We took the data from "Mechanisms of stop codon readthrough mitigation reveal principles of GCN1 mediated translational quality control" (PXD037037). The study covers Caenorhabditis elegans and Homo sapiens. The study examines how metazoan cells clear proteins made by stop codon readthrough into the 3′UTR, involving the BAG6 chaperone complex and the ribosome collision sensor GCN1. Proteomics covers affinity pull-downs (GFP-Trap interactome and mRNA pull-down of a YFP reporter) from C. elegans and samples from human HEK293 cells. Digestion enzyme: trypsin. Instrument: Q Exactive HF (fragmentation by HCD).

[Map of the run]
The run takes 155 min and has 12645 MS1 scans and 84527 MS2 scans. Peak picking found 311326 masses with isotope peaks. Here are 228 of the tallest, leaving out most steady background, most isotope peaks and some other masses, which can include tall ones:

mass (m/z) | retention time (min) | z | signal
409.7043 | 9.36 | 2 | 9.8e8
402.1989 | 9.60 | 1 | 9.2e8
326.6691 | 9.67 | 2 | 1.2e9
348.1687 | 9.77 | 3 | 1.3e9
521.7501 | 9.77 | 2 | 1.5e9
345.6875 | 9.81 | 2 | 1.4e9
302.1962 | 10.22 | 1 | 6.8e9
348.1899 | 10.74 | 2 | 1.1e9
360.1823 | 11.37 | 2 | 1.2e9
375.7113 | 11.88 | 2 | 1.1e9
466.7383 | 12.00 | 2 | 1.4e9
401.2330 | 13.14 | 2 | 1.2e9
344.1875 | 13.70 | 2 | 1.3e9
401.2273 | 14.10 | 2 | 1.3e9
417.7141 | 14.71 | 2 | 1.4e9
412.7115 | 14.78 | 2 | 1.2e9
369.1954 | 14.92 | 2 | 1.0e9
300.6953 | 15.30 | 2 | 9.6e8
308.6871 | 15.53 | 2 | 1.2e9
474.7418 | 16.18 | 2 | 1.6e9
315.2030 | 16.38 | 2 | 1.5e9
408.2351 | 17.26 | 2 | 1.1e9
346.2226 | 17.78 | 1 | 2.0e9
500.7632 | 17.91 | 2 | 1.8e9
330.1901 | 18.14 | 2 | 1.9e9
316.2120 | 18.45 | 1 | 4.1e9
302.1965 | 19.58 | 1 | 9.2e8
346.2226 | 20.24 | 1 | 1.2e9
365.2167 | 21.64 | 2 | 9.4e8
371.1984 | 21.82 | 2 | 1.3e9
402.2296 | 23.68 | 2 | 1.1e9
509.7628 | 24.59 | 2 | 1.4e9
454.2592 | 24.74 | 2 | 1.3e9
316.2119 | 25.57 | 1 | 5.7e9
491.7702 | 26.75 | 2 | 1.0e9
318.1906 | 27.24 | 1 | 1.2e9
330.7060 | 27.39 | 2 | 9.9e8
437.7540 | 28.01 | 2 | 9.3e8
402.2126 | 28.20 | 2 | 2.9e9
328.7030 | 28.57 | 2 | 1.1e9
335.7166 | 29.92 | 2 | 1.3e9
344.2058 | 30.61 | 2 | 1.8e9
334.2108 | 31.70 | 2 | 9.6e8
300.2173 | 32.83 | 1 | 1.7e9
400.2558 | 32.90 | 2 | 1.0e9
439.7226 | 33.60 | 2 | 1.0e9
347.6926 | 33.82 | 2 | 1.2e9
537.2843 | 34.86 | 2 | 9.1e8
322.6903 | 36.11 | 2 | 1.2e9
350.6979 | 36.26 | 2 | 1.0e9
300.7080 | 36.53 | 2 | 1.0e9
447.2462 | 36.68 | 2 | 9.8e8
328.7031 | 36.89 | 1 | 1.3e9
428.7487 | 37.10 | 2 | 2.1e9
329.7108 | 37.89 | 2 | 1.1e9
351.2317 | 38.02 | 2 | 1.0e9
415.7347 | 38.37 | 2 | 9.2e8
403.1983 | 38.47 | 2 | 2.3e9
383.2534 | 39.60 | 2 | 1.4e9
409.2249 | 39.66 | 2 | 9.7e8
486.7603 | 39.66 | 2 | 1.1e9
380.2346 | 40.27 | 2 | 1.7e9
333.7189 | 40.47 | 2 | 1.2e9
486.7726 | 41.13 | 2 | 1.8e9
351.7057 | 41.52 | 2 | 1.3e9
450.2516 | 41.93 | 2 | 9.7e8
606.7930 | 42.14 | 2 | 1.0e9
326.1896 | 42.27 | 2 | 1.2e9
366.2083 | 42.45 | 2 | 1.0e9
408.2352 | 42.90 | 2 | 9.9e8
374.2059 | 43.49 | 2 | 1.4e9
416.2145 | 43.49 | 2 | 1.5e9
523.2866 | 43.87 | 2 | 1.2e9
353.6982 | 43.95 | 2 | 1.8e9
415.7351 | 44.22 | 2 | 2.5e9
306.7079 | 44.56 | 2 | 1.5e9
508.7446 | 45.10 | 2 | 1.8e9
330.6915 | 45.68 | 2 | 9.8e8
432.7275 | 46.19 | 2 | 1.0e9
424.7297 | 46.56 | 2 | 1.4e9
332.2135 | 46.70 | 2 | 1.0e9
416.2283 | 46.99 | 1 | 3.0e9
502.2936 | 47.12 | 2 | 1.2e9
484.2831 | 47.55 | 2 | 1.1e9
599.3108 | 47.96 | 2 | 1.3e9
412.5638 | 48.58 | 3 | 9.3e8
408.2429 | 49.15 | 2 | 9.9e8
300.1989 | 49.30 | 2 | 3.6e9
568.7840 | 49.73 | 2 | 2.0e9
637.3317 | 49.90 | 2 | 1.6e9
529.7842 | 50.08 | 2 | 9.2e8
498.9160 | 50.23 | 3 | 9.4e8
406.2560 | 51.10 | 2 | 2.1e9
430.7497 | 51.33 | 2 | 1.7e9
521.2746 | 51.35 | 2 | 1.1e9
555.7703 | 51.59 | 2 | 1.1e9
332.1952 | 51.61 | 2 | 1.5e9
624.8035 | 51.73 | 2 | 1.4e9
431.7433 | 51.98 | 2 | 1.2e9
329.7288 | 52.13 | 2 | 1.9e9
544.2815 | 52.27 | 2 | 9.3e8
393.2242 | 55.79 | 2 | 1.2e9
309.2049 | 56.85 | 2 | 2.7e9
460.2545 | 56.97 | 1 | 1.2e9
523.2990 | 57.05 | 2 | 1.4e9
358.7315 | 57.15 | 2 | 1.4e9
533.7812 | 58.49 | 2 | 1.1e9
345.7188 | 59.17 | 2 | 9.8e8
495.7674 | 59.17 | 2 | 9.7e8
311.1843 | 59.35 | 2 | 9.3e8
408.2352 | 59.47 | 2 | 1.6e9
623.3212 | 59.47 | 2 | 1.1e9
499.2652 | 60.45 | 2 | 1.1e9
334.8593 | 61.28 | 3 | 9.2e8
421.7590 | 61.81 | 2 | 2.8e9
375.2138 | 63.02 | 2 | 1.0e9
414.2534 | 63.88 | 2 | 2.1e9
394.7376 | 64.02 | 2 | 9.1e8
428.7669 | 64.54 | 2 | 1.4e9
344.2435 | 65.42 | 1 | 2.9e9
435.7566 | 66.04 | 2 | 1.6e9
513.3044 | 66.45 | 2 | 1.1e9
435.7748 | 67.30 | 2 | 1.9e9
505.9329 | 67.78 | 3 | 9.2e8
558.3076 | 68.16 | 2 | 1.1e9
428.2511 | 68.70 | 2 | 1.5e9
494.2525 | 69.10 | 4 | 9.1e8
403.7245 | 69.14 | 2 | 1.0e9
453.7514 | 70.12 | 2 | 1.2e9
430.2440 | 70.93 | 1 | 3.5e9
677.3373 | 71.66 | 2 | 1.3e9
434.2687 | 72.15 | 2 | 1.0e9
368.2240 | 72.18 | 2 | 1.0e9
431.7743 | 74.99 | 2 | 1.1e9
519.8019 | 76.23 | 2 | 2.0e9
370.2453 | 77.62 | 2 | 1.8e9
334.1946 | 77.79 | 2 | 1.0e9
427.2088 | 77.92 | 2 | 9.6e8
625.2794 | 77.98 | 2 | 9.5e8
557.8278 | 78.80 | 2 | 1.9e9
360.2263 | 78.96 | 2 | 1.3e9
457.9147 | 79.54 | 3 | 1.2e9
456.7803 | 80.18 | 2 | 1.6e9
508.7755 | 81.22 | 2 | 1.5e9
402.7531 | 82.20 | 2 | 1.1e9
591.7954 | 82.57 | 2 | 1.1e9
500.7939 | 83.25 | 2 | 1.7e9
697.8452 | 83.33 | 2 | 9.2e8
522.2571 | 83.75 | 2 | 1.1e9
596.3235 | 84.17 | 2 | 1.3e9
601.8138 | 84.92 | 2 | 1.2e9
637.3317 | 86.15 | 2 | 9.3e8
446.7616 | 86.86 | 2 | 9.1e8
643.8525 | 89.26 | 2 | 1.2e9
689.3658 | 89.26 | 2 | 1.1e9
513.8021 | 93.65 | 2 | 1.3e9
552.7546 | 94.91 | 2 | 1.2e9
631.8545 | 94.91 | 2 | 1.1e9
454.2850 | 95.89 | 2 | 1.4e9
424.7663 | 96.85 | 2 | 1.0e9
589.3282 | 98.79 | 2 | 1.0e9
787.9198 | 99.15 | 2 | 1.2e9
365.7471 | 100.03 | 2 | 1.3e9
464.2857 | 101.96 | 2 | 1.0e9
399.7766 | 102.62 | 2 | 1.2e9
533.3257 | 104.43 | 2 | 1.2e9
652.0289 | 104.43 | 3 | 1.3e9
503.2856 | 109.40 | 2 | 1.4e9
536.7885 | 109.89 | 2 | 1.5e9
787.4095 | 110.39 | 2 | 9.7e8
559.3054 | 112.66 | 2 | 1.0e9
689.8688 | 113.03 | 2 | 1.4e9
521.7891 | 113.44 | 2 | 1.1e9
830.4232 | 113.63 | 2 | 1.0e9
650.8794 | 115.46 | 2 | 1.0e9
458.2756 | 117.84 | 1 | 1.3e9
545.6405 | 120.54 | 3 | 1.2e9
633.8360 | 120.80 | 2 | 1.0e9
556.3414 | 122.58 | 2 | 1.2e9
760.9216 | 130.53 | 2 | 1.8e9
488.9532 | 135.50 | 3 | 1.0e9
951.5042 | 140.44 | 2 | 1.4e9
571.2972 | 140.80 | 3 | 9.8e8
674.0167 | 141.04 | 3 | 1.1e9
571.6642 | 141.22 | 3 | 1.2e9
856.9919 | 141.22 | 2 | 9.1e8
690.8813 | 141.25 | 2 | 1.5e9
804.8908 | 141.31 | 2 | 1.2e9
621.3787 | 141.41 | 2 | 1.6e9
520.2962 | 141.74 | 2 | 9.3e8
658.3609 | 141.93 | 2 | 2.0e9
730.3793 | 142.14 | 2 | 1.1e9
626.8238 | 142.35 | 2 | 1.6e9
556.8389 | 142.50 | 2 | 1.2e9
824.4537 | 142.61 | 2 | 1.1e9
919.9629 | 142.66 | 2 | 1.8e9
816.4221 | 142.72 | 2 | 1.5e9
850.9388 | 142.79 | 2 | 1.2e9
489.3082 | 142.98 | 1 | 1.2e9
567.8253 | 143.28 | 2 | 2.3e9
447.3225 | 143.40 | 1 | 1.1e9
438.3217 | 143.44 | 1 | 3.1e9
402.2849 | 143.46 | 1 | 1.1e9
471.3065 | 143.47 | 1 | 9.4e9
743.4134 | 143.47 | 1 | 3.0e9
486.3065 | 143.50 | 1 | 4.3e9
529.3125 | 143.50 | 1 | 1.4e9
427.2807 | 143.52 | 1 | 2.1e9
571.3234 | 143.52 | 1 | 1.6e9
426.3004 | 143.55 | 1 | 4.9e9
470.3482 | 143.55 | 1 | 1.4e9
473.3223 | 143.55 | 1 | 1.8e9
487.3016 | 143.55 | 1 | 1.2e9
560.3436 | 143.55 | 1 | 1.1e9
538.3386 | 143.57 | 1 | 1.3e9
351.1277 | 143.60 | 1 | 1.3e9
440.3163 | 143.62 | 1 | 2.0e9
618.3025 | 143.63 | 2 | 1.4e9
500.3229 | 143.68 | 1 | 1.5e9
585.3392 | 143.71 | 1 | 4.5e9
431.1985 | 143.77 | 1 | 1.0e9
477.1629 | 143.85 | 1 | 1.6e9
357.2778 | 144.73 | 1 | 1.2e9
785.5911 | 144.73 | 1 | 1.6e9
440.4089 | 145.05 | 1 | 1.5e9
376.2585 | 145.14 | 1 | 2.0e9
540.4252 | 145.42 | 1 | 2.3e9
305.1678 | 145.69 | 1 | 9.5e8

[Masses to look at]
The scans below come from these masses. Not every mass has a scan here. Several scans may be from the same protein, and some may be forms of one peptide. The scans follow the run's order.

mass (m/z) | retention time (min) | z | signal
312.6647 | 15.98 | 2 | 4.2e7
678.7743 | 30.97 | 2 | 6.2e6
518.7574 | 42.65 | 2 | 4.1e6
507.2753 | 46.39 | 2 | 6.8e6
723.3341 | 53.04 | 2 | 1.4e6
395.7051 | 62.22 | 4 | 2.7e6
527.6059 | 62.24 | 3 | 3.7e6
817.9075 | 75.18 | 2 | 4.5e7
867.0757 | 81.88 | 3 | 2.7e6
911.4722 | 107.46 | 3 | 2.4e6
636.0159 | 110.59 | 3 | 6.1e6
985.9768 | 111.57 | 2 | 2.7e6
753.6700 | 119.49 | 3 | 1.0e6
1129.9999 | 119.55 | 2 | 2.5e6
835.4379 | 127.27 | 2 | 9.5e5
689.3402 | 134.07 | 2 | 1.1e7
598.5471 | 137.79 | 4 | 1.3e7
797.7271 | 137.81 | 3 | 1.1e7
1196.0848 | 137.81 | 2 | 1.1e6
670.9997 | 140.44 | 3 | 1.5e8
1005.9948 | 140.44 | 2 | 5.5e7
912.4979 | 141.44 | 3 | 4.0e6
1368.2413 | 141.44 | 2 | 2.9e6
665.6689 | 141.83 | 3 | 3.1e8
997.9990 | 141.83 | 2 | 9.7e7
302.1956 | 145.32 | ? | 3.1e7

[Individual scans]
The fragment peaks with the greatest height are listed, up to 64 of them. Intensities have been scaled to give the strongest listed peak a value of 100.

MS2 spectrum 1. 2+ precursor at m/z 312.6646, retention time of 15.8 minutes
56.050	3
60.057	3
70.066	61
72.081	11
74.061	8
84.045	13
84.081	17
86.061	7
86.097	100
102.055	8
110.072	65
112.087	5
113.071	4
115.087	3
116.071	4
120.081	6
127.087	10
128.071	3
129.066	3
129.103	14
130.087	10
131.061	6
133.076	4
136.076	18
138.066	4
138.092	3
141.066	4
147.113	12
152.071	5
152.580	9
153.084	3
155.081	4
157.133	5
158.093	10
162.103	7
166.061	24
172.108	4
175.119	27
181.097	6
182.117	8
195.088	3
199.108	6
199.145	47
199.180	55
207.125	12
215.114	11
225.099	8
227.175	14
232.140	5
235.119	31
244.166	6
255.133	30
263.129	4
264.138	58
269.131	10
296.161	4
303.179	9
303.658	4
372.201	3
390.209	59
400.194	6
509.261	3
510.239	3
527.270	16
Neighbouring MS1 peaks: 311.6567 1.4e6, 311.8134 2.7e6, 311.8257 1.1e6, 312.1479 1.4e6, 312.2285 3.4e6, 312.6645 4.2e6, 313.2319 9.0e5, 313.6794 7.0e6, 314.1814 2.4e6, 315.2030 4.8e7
Peak labels: no assignments
First choice: no confident match

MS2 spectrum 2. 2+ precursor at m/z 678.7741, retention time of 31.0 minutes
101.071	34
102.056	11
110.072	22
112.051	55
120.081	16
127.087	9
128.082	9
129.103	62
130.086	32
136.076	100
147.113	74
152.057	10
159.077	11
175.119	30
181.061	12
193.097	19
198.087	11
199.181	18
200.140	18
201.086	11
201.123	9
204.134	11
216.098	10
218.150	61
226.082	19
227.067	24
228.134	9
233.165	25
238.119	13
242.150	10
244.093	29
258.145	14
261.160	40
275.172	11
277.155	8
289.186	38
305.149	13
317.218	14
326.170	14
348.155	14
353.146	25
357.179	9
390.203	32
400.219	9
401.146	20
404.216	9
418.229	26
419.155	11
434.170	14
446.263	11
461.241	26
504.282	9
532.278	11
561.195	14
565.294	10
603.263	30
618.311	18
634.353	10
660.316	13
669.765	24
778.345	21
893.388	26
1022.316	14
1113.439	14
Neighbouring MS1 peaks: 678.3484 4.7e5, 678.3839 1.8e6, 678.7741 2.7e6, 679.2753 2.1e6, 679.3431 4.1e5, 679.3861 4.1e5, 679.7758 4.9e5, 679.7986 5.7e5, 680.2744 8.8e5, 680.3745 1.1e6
Peak labels: y1+ +K at 147.11, y2+ +A at 218.15, y3+ +V at 317.22, y4+ +E at 446.26, y6+ +GD at 618.31, y7+ +C[Carbamidomethyl] at 778.35, b2+ +QD at 244.09, y1-H2O+ at 129.10, y1-NH3+ at 130.09, y2-H2O+ at 200.14, y2-NH3+ at 201.12, b2-H2O+ at 226.08, b2-NH3+ at 227.07, b5-H2O+ at 561.20, b9-H2O+ at 1022.32, a1+ at 101.07, a2+ at 216.10, precursor-H2O++ at 669.77, immonium E at 102.06, immonium Y at 136.08
First choice: QDGYDC[Carbamidomethyl]GDEVAK
How sure: secure, 99%
Protein: MOSC domain-containing protein (CELE_F22B8.7, O45394)

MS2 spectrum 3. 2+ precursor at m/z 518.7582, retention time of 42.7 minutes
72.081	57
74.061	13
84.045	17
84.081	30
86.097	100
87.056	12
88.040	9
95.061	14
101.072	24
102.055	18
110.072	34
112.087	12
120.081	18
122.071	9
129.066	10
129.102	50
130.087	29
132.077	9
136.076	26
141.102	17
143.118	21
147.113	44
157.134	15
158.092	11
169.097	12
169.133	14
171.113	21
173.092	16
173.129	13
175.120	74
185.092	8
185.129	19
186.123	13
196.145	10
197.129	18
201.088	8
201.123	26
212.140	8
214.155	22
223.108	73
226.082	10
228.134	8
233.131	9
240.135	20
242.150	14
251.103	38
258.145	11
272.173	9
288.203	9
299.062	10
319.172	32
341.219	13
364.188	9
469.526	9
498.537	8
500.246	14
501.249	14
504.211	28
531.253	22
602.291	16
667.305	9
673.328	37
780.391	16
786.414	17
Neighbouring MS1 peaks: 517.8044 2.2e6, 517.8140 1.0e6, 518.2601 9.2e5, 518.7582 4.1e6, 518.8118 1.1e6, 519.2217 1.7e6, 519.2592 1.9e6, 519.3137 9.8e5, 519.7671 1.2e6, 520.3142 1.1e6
Peak labels: y1+ +R at 175.12, y3+ +GS at 319.17, y5+ +PD at 531.25, y6+ +A at 602.29, y7+ +A at 673.33, y8+ +I at 786.41, b2+ +SY at 251.10, b3+ +I at 364.19, y1-NH3+ at 158.09, a2+ at 223.11, int. AAP at 240.14, immonium L/I at 86.10, immonium D at 88.04, immonium R-NH3 at 112.09, immonium Y at 136.08
First choice: SYIAAPDGSR
How sure: secure, 99%
Protein: Beta-ureidopropionase (upb-1, Q19437)

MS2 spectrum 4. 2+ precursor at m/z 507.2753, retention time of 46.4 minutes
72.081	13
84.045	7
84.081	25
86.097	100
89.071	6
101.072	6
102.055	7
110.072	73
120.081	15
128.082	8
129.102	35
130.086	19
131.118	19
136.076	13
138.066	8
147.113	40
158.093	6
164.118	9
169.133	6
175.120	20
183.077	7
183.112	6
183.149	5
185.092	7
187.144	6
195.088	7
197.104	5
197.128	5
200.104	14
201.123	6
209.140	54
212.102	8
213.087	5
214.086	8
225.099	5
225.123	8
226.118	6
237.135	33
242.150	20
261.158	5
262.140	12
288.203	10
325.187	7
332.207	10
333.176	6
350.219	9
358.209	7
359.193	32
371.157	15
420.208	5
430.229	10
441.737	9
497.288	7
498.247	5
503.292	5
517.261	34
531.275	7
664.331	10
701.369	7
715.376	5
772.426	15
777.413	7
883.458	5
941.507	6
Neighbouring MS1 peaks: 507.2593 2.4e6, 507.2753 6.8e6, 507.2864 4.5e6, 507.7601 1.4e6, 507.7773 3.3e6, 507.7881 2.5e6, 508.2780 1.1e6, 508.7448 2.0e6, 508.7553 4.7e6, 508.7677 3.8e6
Peak labels: y1+ +K at 147.11, y2+ +D at 262.14, y3+ +A at 333.18, y4+ +S at 420.21, y5+ +P at 517.26, y6+ +F at 664.33, y7+ +L at 777.41, b2+ +HV at 237.14, b3+ +L at 350.22, b4+ +F at 497.29, y1-H2O+ at 129.10, y1-NH3+ at 130.09, y8-NH3++ at 430.23, b3-H2O+ at 332.21, a2+ at 209.14, int. PS at 185.09, int. LF at 261.16, int. PSAD at 371.16, immonium V at 72.08, immonium K-NH3 at 84.08, immonium L/I at 86.10, immonium H at 110.07, immonium F at 120.08
First choice: HVLFPSADK
How sure: secure, 99%
Protein: Activin_recp domain-containing protein (CELE_Y49G5B.1, A0A7R9SUM3)

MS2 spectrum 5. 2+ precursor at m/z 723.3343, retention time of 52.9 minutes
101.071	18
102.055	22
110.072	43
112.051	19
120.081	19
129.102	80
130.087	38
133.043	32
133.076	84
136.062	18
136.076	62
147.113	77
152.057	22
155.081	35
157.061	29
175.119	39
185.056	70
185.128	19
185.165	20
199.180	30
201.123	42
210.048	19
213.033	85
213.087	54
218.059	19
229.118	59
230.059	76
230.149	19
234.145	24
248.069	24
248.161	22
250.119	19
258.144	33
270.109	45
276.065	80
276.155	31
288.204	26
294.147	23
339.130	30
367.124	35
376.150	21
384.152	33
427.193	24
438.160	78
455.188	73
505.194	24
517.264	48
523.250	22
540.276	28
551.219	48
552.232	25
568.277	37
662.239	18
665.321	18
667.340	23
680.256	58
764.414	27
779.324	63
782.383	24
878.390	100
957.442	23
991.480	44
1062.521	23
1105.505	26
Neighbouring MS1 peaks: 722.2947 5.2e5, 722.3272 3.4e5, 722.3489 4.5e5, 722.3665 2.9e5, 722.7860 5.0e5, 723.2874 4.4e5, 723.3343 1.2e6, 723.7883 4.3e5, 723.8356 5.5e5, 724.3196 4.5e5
Peak labels: y1+ +K at 147.11, y2+ +E at 276.16, y4+ +C[Carbamidomethyl]D at 551.22, y5+ +E at 680.26, y6+ +V at 779.32, y7+ +V at 878.39, y8+ +I at 991.48, y9+ +A at 1062.52, b2+ +PG at 155.08, b3+ +D at 270.11, b4+ +N at 384.15, b5+ +A at 455.19, b6+ +I at 568.28, b7+ +V at 667.34, y1-H2O+ at 129.10, y1-NH3+ at 130.09, y2-H2O+ at 258.14, y5-H2O+ at 662.24, y9-NH3++ at 523.25, b4-NH3+ at 367.12, b5-NH3+ at 438.16, a5+ at 427.19, a6+ at 540.28, immonium E at 102.06, immonium C(cam) at 133.04
First choice: PGDNAIVVEC[Carbamidomethyl]DEK
How sure: secure, 99%
Protein: Probable N-acetylgalactosaminyltransferase 9 (gly-9, Q9U2C4)

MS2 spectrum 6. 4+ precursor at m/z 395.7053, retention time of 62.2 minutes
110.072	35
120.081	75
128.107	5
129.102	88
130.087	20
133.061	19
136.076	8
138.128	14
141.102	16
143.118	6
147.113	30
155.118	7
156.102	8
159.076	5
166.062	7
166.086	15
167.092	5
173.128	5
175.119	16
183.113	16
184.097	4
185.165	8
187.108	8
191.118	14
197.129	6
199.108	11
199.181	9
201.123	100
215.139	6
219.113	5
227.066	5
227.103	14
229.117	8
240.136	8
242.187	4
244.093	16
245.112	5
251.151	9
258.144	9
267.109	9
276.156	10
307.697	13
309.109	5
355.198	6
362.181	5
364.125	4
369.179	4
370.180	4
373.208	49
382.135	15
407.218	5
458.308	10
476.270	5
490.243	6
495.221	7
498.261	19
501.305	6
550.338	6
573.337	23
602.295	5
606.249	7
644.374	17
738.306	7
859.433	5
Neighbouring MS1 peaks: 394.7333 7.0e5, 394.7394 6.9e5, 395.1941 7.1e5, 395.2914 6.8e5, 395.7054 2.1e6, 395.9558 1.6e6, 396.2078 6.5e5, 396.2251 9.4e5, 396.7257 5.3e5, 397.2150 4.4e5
Peak labels: y1+ +K at 147.11, y2+ +E at 276.16, y3+ +P at 373.21, y3++ at 187.11, y4+ +K at 501.31, y5++ +L at 307.70, y8++ +HED at 498.26, b2+ +DL at 229.12, y1-H2O+ at 129.10, y1-NH3+ at 130.09, y2-H2O+ at 258.14, y3-H2O+ at 355.20, a2+ at 201.12, int. HED-H2O at 364.13, int. HED at 382.14, int. IHED at 495.22, immonium H at 110.07
First choice: DLDQIHEDLKPEK
How sure: secure, 99%
Protein: Zinc finger protein 593 homolog (znf-593, Q9U239)

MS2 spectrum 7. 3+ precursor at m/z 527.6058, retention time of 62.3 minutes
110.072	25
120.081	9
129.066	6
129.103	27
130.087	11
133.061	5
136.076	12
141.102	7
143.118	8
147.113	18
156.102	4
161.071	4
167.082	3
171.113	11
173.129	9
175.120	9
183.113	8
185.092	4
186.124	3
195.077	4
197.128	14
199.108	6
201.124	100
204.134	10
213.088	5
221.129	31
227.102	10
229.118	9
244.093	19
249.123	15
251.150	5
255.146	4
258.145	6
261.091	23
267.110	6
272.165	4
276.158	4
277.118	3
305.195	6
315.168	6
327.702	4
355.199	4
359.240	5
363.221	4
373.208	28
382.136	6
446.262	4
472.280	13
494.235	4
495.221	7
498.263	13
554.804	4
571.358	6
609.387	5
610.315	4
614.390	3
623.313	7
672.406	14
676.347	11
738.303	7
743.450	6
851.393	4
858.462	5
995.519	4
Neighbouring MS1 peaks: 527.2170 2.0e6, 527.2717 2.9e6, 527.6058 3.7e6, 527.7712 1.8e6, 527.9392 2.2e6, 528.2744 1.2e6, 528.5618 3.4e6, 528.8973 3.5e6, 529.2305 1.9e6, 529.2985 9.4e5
Peak labels: y1+ +K at 147.11, y2+ +E at 276.16, y3+ +P at 373.21, y5+ +LK at 614.39, y7+ +ED at 858.46, y8+ +H at 995.52, y8++ at 498.26, y9++ +I at 554.80, y11++ +DQ at 676.35, b2+ +DL at 229.12, b7+ at 851.39, y1-H2O+ at 129.10, y1-NH3+ at 130.09, y2-H2O+ at 258.15, y3-H2O+ at 355.20, y10-NH3++ at 610.32, a2+ at 201.12, int. PE-CO at 199.11, int. PE at 227.10, int. DQ at 244.09, int. IH at 251.15, int. HE at 267.11, int. HED at 382.14, int. DQIH at 494.24, int. IHED at 495.22, immonium H at 110.07
First choice: DLDQIHEDLKPEK at M+1
How sure: secure, 99%
Protein: Zinc finger protein 593 homolog (znf-593, Q9U239)

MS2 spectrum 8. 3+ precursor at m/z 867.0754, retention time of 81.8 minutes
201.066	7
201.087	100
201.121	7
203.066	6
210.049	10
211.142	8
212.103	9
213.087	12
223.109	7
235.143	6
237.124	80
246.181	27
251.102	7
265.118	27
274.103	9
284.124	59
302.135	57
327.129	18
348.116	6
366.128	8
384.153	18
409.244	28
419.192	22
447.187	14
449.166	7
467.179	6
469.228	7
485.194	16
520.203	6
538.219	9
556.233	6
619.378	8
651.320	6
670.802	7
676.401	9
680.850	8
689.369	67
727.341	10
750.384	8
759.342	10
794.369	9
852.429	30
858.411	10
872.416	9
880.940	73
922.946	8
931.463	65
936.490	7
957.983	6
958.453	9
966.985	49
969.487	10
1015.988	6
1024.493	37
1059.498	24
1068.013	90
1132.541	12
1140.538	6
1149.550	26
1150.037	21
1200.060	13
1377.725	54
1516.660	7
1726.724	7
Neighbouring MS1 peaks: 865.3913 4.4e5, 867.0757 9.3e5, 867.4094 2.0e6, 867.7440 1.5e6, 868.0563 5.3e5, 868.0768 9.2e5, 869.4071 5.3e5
Peak labels: y2+ +VK at 246.18, y3+ +Y at 409.24, y5+ +PL at 619.38, y6+ +G at 676.40, y12+ at 1377.73, y12++ at 689.37, y15++ +PND at 852.43, y16++ +G at 880.94, y17++ +T at 931.46, y18++ +A at 966.99, y19++ +D at 1024.49, y20++ +S at 1068.01, y21++ +Y at 1149.55, y22++ +T at 1200.06, b2+ +AE at 201.09, b3+ +T at 302.14, y12-NH3++ at 680.85, y16-NH3++ at 872.42, y17-NH3++ at 922.95, y18-H2O++ at 957.98, y19-NH3++ at 1015.99, y20-NH3++ at 1059.50, y21-H2O++ at 1140.54, b3-H2O+ at 284.12, b4-H2O+ at 447.19, int. SD at 203.07, int. PL at 211.14, int. PN at 212.10, int. DP at 213.09, int. YS-CO at 223.11, int. TY-CO at 237.12, int. YS at 251.10, int. TY at 265.12, int. SDA at 274.10, int. PND at 327.13, int. YSD-H2O at 348.12, int. YSD at 366.13, int. GPND at 384.15, int. TYSD at 467.18
First choice: AETYSDATGPNDPYRGNNGPLYVK
How sure: secure, 99%
Protein: Glucose-methanol-choline oxidoreductase N-terminal domain-containing protein (chdh-1, Q18429)

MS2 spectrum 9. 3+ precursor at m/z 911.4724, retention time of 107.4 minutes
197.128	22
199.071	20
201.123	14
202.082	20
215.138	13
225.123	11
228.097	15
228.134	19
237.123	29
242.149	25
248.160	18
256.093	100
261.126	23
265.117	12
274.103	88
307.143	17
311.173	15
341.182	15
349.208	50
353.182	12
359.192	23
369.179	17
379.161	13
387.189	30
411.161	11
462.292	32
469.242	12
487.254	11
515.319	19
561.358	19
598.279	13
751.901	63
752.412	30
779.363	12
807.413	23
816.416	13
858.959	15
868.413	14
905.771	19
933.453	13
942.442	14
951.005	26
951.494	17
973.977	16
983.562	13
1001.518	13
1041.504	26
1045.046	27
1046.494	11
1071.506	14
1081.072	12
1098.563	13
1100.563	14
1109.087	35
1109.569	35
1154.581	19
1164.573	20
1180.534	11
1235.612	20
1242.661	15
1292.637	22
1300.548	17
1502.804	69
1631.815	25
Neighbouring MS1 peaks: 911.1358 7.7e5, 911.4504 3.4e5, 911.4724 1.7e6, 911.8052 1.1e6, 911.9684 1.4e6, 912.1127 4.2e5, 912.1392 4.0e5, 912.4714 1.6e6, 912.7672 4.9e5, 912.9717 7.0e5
Peak labels: y2+ +TK at 248.16, y3+ +T at 349.21, y4+ +I at 462.29, y5+ +V at 561.36, y9+ at 983.56, y10+ +D at 1098.56, y12+ +GH at 1292.64, y14+ +PL at 1502.80, y14++ at 751.90, y15+ +E at 1631.82, y15++ at 816.42, y18++ +GLV at 951.01, y19++ +T at 1001.52, y20++ +S at 1045.05, y22++ +GA at 1109.09, b3+ +GSE at 274.10, b4+ +L at 387.19, b12+ at 1100.56, y15-H2O++ at 807.41, y23-NH3++ at 1164.57, b3-H2O+ at 256.09, b4-H2O+ at 369.18, a4+ at 359.19, int. IT-H2O at 197.13, int. IT at 215.14, int. LQ at 242.15
First choice: GSELQGASTGLVEPLGHDGEHVVITTK at M+1
How sure: secure, 99%
Protein: Pre-rRNA-processing protein pro-1 (pro-1, Q22006)

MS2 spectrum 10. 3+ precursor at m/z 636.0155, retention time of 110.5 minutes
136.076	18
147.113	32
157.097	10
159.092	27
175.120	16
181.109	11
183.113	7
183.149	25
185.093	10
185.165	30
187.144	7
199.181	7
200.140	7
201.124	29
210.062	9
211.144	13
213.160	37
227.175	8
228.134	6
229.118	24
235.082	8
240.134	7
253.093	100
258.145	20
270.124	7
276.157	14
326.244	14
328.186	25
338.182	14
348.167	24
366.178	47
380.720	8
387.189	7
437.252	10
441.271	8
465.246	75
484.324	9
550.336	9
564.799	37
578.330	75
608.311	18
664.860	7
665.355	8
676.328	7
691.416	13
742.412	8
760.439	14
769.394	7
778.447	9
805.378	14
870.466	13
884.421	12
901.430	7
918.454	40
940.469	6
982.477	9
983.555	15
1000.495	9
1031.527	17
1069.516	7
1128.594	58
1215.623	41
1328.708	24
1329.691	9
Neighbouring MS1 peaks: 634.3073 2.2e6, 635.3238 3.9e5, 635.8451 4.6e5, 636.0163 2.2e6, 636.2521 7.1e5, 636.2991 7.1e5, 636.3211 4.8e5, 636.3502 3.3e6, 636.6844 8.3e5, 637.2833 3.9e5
Peak labels: y1+ +K at 147.11, y2+ +E at 276.16, y5+ +RDE at 676.33, y6+ +E at 805.38, y7+ +L at 918.45, y9+ +PI at 1128.59, y9++ at 564.80, y10+ +S at 1215.62, y10++ at 608.31, y11+ +I at 1328.71, y11++ at 664.86, b2+ +HD at 253.09, b3+ +I at 366.18, b4+ +V at 465.25, b5+ +I at 578.33, b6+ +I at 691.42, b7+ +S at 778.45, y2-H2O+ at 258.15, y3-H2O+ at 387.19, y7-NH3+ at 901.43, b2-H2O+ at 235.08, b3-H2O+ at 348.17, b7-H2O+ at 760.44, b7-H2O++ at 380.72, b13-H2O++ at 742.41, a3+ at 338.18, a4+ at 437.25, a5+ at 550.34, int. SP-CO at 157.10, int. IS-H2O at 183.11, int. PI-CO at 183.15, int. SP at 185.09, int. IV-CO at 185.17, int. II-CO at 199.18, int. IS at 201.12, int. PI at 211.14, int. IV at 213.16, int. II at 227.18, int. DI at 229.12, int. IVI at 326.24, int. DIV at 328.19, int. DIVI at 441.27
First choice: HDIVIISPILERDEEK
How sure: secure, 99%
Protein: Beta-ureidopropionase (upb-1, Q19437)

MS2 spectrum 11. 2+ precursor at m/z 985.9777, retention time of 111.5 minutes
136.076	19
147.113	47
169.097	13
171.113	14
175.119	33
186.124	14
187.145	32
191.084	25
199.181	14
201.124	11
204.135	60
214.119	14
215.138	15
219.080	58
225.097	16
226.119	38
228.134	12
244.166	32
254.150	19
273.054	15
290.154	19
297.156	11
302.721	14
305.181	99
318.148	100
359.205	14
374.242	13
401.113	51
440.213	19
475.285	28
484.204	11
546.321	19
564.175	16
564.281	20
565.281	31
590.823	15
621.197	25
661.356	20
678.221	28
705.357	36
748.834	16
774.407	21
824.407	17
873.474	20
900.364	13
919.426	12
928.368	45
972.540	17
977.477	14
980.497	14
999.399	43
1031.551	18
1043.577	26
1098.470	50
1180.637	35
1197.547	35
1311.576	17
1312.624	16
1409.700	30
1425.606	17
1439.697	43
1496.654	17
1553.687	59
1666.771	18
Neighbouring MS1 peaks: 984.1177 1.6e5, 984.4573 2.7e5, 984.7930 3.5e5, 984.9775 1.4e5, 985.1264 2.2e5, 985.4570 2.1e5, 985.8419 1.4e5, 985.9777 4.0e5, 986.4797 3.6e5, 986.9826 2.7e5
Peak labels: y1+ +K at 147.11, y3+ +NL at 374.24, y6+ +GTE at 661.36, y7+ +Y at 824.41, y9+ +GV at 980.50, b2+ +M[Oxidation]A at 219.08, b3+ +V at 318.15, b3-CH4SO+ at 254.15, a2+ at 191.08, a3+ at 290.15, immonium Y at 136.08
First choice: M[Oxidation]AVVNPETMGVYGTENLK at M+2
How sure: favoured, 75%
Protein: Glucose-methanol-choline oxidoreductase N-terminal domain-containing protein (chdh-1, Q18429), if the peptide is right

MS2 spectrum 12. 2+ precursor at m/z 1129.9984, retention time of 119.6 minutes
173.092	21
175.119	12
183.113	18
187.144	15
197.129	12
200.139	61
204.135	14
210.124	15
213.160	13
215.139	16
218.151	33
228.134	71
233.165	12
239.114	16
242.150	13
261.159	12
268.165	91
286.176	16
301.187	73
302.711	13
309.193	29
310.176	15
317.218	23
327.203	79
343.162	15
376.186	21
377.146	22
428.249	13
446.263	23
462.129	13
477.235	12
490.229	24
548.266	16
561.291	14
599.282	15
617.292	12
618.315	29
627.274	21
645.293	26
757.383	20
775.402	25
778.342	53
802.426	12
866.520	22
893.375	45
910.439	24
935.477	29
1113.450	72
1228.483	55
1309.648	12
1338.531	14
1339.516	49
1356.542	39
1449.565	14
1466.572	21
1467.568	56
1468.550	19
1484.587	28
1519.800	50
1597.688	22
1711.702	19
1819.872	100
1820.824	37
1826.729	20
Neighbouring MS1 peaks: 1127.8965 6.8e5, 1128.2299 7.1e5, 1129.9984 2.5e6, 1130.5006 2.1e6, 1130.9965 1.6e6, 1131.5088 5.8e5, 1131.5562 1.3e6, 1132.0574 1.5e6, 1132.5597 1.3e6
Relative to scan 2, this peptide measures about 902.45 Da heavier. The peaks in common include scan 2's y2+, y3+, y4+, y6+ and y7+.
Peak labels: y2+ +AK at 218.15, y3+ +V at 317.22, y4+ +E at 446.26, y5+ +D at 561.29, y6+ +G at 618.32, y7+ +C[Carbamidomethyl] at 778.34, y8+ +D at 893.38, y10+ +GY at 1113.45, y11+ +D at 1228.48, y12+ +Q at 1356.54, y13+ +Q at 1484.59, y14+ +L at 1597.69, y16+ +DN at 1826.73, b2+ +AT at 173.09, b3+ +L at 286.18, b5+ +FD at 548.27, b7+ +NL at 775.40, y2-H2O+ at 200.14, y4-H2O+ at 428.25, y12-H2O+ at 1338.53, y12-NH3+ at 1339.52, y13-H2O+ at 1466.57, y13-NH3+ at 1467.57, b3-H2O+ at 268.17, b6-NH3+ at 645.29, b7-H2O+ at 757.38, int. TL-CO at 187.14, int. TL-H2O at 197.13, int. TL at 215.14, int. NL at 228.13, int. LF-CO at 233.17, int. LQ at 242.15, int. LF at 261.16, int. DNL at 343.16, int. LFD at 376.19, int. FDN at 377.15, int. C[Carbamidomethyl]GDE at 462.13, int. TLFD at 477.24, int. LFDN at 490.23
First choice: ATLFDNLQQDGYDC[Carbamidomethyl]GDEVAK
How sure: secure, 99%
Protein: a variant or close relative of MOSC domain-containing protein (CELE_F22B8.7, O45394)

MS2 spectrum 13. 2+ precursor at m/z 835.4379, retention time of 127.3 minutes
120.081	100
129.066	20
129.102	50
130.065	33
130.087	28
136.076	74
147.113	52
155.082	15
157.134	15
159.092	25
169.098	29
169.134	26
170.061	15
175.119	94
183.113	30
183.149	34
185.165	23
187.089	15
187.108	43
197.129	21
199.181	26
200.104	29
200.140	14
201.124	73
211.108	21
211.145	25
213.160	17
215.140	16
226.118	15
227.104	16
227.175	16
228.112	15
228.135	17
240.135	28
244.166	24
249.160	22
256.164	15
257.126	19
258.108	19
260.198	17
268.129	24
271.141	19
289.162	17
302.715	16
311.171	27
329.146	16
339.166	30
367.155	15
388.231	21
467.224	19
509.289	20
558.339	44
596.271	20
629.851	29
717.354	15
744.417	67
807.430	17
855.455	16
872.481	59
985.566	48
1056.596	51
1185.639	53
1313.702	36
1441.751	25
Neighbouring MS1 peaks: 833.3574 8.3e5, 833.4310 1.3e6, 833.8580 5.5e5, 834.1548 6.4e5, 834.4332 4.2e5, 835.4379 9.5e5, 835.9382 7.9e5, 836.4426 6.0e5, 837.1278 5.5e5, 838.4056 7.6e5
Peak labels: y1+ +R at 175.12, y2+ +N at 289.16, y3+ +V at 388.23, y5+ +GL at 558.34, y6+ +W at 744.42, y7+ +Q at 872.48, y8+ +L at 985.57, y9+ +A at 1056.60, y10+ +E at 1185.64, y11+ +Q at 1313.70, y13+ +GA at 1441.75, y7-NH3+ at 855.46, b2-H2O+ at 211.11, b3-H2O+ at 268.13, b4-H2O+ at 339.17, b5-H2O+ at 467.22, b6-H2O+ at 596.27, a2+ at 201.12, int. VGA at 228.14, int. GAQ at 257.13, int. AQE at 329.15, immonium W at 159.09
First choice: EVGAQEALQWGLVNR
How sure: secure, 99%
Protein: Enoyl-CoA hydratase (ech-3, Q20376)

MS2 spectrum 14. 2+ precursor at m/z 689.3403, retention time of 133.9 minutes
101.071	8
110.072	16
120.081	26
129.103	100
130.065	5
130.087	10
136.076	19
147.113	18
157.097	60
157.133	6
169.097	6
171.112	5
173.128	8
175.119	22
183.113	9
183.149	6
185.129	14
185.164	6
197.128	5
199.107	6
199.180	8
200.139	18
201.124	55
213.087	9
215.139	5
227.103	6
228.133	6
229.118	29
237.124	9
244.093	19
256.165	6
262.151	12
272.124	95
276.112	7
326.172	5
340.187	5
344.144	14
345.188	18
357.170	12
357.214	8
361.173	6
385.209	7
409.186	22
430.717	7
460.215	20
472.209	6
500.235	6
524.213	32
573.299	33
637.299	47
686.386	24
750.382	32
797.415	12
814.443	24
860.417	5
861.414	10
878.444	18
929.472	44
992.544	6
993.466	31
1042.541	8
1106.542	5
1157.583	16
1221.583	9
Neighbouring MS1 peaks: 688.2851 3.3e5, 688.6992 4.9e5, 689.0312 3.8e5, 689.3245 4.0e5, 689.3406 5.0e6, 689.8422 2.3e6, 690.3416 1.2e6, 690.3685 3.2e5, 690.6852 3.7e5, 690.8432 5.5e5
Peak labels: y1+ +R at 175.12, y2+ +S at 262.15, y3+ +M[Oxidation] at 409.19, y4+ +D at 524.21, y5+ +L at 637.30, y6+ +L at 750.38, y7+ +Q at 878.44, y8+ +D at 993.47, y9+ +L at 1106.54, y10+ +D at 1221.58, b2+ +GV at 157.10, b3+ +D at 272.12, b4+ +L at 385.21, b5+ +D at 500.24, y3-CH4SO+ at 345.19, y4-CH4SO+ at 460.22, y5-CH4SO+ at 573.30, y6-CH4SO+ at 686.39, y7-CH4SO+ at 814.44, y7-NH3+ at 861.41, y7-H2O++ at 430.72, y8-CH4SO+ at 929.47, y10-CH4SO+ at 1157.58, a2+ at 129.10, a4+ at 357.21, int. DL-CO at 201.12, int. DL at 229.12, int. DQ at 244.09, int. DLD at 344.14, immonium Q at 101.07
First choice: GVDLDQLLDM[Oxidation]SR
How sure: secure, 99%
Protein: Small ribosomal subunit protein uS19 (rps-15, Q9XVP0)

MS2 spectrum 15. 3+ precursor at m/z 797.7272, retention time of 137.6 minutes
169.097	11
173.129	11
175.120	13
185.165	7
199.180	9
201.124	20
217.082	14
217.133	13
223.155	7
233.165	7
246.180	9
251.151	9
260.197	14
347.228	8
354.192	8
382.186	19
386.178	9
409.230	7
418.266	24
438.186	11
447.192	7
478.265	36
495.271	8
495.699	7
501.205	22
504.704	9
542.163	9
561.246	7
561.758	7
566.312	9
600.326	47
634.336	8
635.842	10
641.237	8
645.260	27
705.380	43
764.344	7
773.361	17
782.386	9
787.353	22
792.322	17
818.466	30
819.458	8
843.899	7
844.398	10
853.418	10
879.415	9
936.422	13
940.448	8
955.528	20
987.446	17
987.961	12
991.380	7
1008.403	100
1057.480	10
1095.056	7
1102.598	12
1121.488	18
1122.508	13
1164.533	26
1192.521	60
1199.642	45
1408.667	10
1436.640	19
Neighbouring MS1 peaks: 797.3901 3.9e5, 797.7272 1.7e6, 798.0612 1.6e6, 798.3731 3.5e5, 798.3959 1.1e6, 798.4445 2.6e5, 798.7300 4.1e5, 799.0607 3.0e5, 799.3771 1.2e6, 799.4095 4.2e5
Peak labels: y2+ +LK at 260.20, y3+ +S at 347.23, y4+ +A at 418.27, y6+ +TD at 634.34, y7+ +A at 705.38, y8+ +I at 818.47, y9+ +H at 955.53, y9++ at 478.27, y10+ +F at 1102.60, y11+ +P at 1199.64, y11++ at 600.33, y12++ +A at 635.84, b3+ +RND at 386.18, b4+ +D at 501.21, b6+ +SG at 645.26, b7+ +F at 792.32, b8++ +T at 447.19, b9+ +D at 1008.40, b9++ at 504.70, b10+ +L at 1121.49, b10++ at 561.25, b11+ +A at 1192.52, b13+ +PF at 1436.64, b14++ +H at 787.35, b15++ +I at 843.90, b16++ +A at 879.42, b18++ +TD at 987.45, y4-NH3++ at 201.12, b8-H2O++ at 438.19, b9-NH3+ at 991.38, b9-H2O++ at 495.70, b20-H2O++ at 1057.48, a11+ at 1164.53, int. AP at 169.10, int. TD at 217.08, int. HI-CO at 223.16, int. HI at 251.15, int. PFH at 382.19, int. PFHI at 495.27, int. PFHIA at 566.31, b15++ 13C at 844.40
First choice: RNDDSGFTDLAPFHIATDASLK
How sure: secure, 99%
Protein: MOSC domain-containing protein (CELE_F22B8.7, O45394)

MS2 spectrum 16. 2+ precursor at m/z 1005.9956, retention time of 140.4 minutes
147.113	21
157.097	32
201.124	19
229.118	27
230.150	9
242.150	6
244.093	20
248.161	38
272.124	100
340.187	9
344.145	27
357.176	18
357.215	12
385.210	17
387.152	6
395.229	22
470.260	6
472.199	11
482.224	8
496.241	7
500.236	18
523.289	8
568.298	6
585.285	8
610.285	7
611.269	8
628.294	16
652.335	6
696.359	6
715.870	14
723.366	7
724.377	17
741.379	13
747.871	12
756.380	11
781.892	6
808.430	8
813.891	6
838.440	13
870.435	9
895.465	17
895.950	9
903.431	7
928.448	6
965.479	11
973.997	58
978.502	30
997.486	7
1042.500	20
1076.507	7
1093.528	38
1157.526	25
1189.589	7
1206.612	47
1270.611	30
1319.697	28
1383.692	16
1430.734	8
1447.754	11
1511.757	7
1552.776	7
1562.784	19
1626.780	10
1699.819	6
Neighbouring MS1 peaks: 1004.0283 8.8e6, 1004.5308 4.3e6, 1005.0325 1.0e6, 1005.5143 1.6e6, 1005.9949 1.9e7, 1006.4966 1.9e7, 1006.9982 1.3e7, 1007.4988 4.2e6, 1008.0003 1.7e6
Relative to scan 14, this peptide measures about 633.31 Da heavier. The peaks in common include that scan's b2+, b3+, b4+ and b5+. Moved by the same mass: that scan's y1+ to 808.43 (y6+ here), y2+ to 895.47 (y7+ here), y3+ to 1042.50 (y8+ here), y4+ to 1157.53 (y9+ here), y5+ to 1270.61 (y10+ here).
Peak labels: y1+ +K at 147.11, y2+ +T at 248.16, y3+ +F at 395.23, y4+ +Q at 523.29, y5+ +E at 652.34, y6+ +R at 808.43, y7+ +S at 895.47, y8+ +M[Oxidation] at 1042.50, y9+ +D at 1157.53, y10+ +L at 1270.61, y11+ +L at 1383.69, y12+ +Q at 1511.76, y12++ at 756.38, y13+ +D at 1626.78, y13++ at 813.89, y14++ +L at 870.44, b2+ +GV at 157.10, b3+ +D at 272.12, b4+ +L at 385.21, b5+ +D at 500.24, b6+ +Q at 628.29, b7+ +L at 741.38, y2-H2O+ at 230.15, y8-CH4SO+ at 978.50, y9-CH4SO+ at 1093.53, y10-CH4SO+ at 1206.61, y11-CH4SO+ at 1319.70, y12-CH4SO+ at 1447.75, y12-CH4SO++ at 724.38, y12-NH3++ at 747.87, y13-CH4SO+ at 1562.78, y13-CH4SO++ at 781.89, y14-CH4SO++ at 838.44, b5-H2O+ at 482.22, b6-H2O+ at 610.29, b6-NH3+ at 611.27, b7-H2O+ at 723.37, a4+ at 357.22, precursor-CH4SO++ at 974.00, precursor-NH3++ at 997.49, int. DL-CO at 201.12, int. DL at 229.12, int. QL at 242.15, int. DQ at 244.09, int. DLD at 344.15, int. LDQ at 357.18, int. LDQL at 470.26
First choice: GVDLDQLLDM[Oxidation]SREQFTK
How sure: secure, 99%
Protein: Small ribosomal subunit protein uS19 (rps-15, Q9XVP0)

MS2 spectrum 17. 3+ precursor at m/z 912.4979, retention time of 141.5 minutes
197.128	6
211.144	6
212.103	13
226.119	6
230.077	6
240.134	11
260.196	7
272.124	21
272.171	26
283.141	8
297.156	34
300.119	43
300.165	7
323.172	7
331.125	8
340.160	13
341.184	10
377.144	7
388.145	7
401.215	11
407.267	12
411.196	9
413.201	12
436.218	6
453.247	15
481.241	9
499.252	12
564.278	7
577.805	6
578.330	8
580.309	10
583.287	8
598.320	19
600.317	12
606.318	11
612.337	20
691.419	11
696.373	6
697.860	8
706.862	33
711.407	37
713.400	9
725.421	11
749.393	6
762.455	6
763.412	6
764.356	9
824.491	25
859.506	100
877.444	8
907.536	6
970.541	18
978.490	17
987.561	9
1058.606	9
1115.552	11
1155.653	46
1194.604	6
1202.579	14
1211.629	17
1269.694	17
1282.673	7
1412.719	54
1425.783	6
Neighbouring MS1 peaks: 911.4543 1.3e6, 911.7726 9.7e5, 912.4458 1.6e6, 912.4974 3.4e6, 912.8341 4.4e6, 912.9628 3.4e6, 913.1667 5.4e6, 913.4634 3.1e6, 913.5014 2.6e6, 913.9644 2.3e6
Peak labels: y2+ +LK at 260.20, y3+ +F at 407.27, y6+ +GNI at 691.42, y7+ +A at 762.46, y8+ +P at 859.51, y9+ +Q at 987.56, y10+ +A at 1058.61, y11+ +P at 1155.65, y11++ at 578.33, y12+ +N at 1269.69, y14+ +GV at 1425.78, y14++ at 713.40, b2+ +VP at 197.13, b7+ at 598.32, b8+ +I at 711.41, b9+ +I at 824.49, b13+ at 1211.63, y9-NH3+ at 970.54, b7-H2O+ at 580.31, b10-H2O+ at 907.54, b13-NH3+ at 1194.60, int. NP at 212.10, int. QP at 226.12, int. ND at 230.08, int. PAA at 240.13, int. DGV at 272.12, int. NPA at 283.14, int. PAQ at 297.16, int. TND at 331.13, int. PAGN at 340.16, int. PAAT at 341.18, int. TNDG at 388.15, int. NPAQ at 411.20, int. PAGNI at 453.25, int. PAATSA at 499.25, int. PAGNIF at 600.32
First choice: VPAATSAIITNDGVGVNPAQPAGNIFLK
How sure: secure, 99%
Protein: Ubiquitin-fold modifier 1 (ufm-1, P34661)

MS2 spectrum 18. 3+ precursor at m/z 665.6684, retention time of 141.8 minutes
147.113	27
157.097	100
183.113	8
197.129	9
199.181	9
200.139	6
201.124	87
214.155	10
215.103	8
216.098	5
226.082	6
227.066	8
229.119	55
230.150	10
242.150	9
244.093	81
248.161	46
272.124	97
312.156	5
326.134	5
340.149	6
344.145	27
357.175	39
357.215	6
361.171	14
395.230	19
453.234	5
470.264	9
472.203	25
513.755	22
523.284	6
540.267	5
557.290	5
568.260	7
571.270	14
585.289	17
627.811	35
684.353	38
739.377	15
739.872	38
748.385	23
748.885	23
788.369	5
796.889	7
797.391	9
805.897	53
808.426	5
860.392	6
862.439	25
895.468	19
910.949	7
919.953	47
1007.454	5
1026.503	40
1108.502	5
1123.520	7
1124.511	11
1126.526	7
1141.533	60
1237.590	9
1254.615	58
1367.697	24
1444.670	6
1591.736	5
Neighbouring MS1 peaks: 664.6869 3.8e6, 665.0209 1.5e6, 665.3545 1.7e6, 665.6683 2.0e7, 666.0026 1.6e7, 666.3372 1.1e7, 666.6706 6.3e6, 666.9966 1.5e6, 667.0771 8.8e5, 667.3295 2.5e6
Compared with scan 16, the neutral mass is about 15.99 Da lighter. Shared peaks include that scan's b2+, b3+, y1+, y2+, y3+, y4+, y6+ and y7+. Moved by the same mass, divided by the ion's charge: that scan's y8+ to 1026.50, y9+ to 1141.53, y10+ to 1254.62, y11+ to 1367.70, y12++ to 748.39.
Peak labels: y1+ +K at 147.11, y2+ +T at 248.16, y3+ +F at 395.23, y4+ +Q at 523.28, y6+ +RE at 808.43, y7+ +S at 895.47, y8+ +M at 1026.50, y8++ at 513.76, y9+ +D at 1141.53, y9++ at 571.27, y10+ +L at 1254.62, y10++ at 627.81, y11+ +L at 1367.70, y11++ at 684.35, y12++ +Q at 748.39, y13++ +D at 805.90, y14++ +L at 862.44, y15++ +D at 919.95, b2+ +GV at 157.10, b3+ +D at 272.12, y2-H2O+ at 230.15, y9-H2O+ at 1123.52, y9-NH3+ at 1124.51, y10-NH3+ at 1237.59, y12-H2O++ at 739.38, y12-NH3++ at 739.87, y13-H2O++ at 796.89, y15-H2O++ at 910.95, int. DL-CO at 201.12, int. QL-CO at 214.16, int. VD at 215.10, int. DQ-CO at 216.10, int. DL at 229.12, int. QL at 242.15, int. DQ at 244.09, int. DLD at 344.15, int. LDQ at 357.18, int. LDQL at 470.26, int. DLDQ at 472.20, y12++ 13C at 748.89, y13-H2O++ 13C at 797.39
First choice: GVDLDQLLDMSREQFTK
How sure: secure, 99%
Protein: Small ribosomal subunit protein uS19 (rps-15, Q9XVP0)

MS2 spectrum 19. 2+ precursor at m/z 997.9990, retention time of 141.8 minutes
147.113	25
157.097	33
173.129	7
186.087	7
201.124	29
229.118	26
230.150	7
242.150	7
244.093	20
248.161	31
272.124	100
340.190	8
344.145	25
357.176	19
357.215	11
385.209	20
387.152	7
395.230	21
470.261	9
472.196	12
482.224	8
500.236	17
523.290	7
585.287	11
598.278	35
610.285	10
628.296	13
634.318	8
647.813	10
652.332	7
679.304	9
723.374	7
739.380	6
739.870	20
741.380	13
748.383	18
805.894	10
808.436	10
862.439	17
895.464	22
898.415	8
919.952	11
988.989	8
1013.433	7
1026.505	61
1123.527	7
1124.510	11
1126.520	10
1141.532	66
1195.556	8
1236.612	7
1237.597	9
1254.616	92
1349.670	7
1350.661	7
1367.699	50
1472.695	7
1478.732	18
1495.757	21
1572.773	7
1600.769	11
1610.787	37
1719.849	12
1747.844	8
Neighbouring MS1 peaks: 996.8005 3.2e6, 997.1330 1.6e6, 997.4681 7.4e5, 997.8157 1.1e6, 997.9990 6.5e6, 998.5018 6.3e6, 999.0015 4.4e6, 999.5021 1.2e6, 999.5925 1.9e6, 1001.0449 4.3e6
The same neutral mass as scan 18, at another charge and at about the same time. Shared peaks include that scan's y8+, y9+, y10+, y11+, y12++, y13++, y14++ and y15++.
Peak labels: y1+ +K at 147.11, y2+ +T at 248.16, y3+ +F at 395.23, y4+ +Q at 523.29, y5+ +E at 652.33, y6+ +R at 808.44, y7+ +S at 895.46, y8+ +M at 1026.51, y9+ +D at 1141.53, y10+ +L at 1254.62, y11+ +L at 1367.70, y12+ +Q at 1495.76, y12++ at 748.38, y13+ +D at 1610.79, y13++ at 805.89, y14++ +L at 862.44, y15++ +D at 919.95, b2+ +GV at 157.10, b3+ +D at 272.12, b4+ +L at 385.21, b5+ +D at 500.24, b6+ +Q at 628.30, b7+ +L at 741.38, b13+ at 1472.70, b14+ +Q at 1600.77, b15+ +F at 1747.84, y2-H2O+ at 230.15, y5-H2O+ at 634.32, y9-H2O+ at 1123.53, y9-NH3+ at 1124.51, y10-H2O+ at 1236.61, y10-NH3+ at 1237.60, y12-NH3+ at 1478.73, y12-H2O++ at 739.38, y12-NH3++ at 739.87, b5-H2O+ at 482.22, b6-H2O+ at 610.29, b7-H2O+ at 723.37, a4+ at 357.22, a14+ at 1572.77, a15+ at 1719.85, precursor-H2O++ at 988.99, int. DL-CO at 201.12, int. DL at 229.12, int. QL at 242.15, int. DQ at 244.09, int. DLD at 344.15, int. LDQ at 357.18, int. LDQL at 470.26
First choice: GVDLDQLLDMSREQFTK
How sure: secure, 99%
Protein: Small ribosomal subunit protein uS19 (rps-15, Q9XVP0)

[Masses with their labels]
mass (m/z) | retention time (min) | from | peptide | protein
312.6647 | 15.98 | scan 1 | unlabelled | -
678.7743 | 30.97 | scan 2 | QDGYDC[Carbamidomethyl]GDEVAK | MOSC domain-containing protein (O45394)
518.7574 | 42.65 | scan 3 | SYIAAPDGSR | upb-1
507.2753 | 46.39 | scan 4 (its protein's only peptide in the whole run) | HVLFPSADK | Activin_recp domain-containing protein (A0A7R9SUM3) (rests on one peptide)
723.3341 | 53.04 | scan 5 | PGDNAIVVEC[Carbamidomethyl]DEK | gly-9
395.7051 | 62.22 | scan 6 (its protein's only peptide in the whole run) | DLDQIHEDLKPEK | znf-593 (rests on one peptide)
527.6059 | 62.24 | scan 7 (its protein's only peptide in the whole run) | DLDQIHEDLKPEK at M+1 | znf-593 (rests on one peptide)
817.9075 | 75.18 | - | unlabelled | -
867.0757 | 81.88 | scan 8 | AETYSDATGPNDPYRGNNGPLYVK | chdh-1
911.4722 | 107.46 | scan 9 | GSELQGASTGLVEPLGHDGEHVVITTK at M+1 | pro-1
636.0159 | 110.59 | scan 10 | HDIVIISPILERDEEK | upb-1
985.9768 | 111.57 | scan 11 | M[Oxidation]AVVNPETMGVYGTENLK at M+2 (uncertain) | chdh-1, if the peptide is right
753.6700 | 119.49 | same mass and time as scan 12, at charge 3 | ATLFDNLQQDGYDC[Carbamidomethyl]GDEVAK | a variant or close relative of MOSC domain-containing protein (O45394)
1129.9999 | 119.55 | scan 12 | ATLFDNLQQDGYDC[Carbamidomethyl]GDEVAK | a variant or close relative of MOSC domain-containing protein (O45394)
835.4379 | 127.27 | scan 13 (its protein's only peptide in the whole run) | EVGAQEALQWGLVNR | ech-3 (rests on one peptide)
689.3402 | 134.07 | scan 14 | GVDLDQLLDM[Oxidation]SR | rps-15
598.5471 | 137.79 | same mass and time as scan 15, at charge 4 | RNDDSGFTDLAPFHIATDASLK | MOSC domain-containing protein (O45394)
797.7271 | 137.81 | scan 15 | RNDDSGFTDLAPFHIATDASLK | MOSC domain-containing protein (O45394)
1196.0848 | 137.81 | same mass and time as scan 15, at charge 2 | RNDDSGFTDLAPFHIATDASLK | MOSC domain-containing protein (O45394)
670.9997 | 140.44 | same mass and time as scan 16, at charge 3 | GVDLDQLLDM[Oxidation]SREQFTK | rps-15
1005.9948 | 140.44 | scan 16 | GVDLDQLLDM[Oxidation]SREQFTK | rps-15
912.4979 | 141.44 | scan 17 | VPAATSAIITNDGVGVNPAQPAGNIFLK | ufm-1
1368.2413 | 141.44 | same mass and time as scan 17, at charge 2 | VPAATSAIITNDGVGVNPAQPAGNIFLK | ufm-1
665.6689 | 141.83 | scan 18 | GVDLDQLLDMSREQFTK | rps-15
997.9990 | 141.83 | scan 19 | GVDLDQLLDMSREQFTK | rps-15
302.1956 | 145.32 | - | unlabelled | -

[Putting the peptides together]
- Scans 2, 12 and 15: 3 peptides of MOSC domain-containing protein (CELE_F22B8.7, O45394) or of its close relatives.
- Scans 3 and 10: 2 peptides of Beta-ureidopropionase (upb-1, Q19437). These scans cover residues 160-175 and 319-328 of its 387 residues.
- Scans 14, 16, 18 and 19: 2 peptides of Small ribosomal subunit protein uS19 (rps-15, Q9XVP0). These scans cover residues 25-41 of its 151 residues.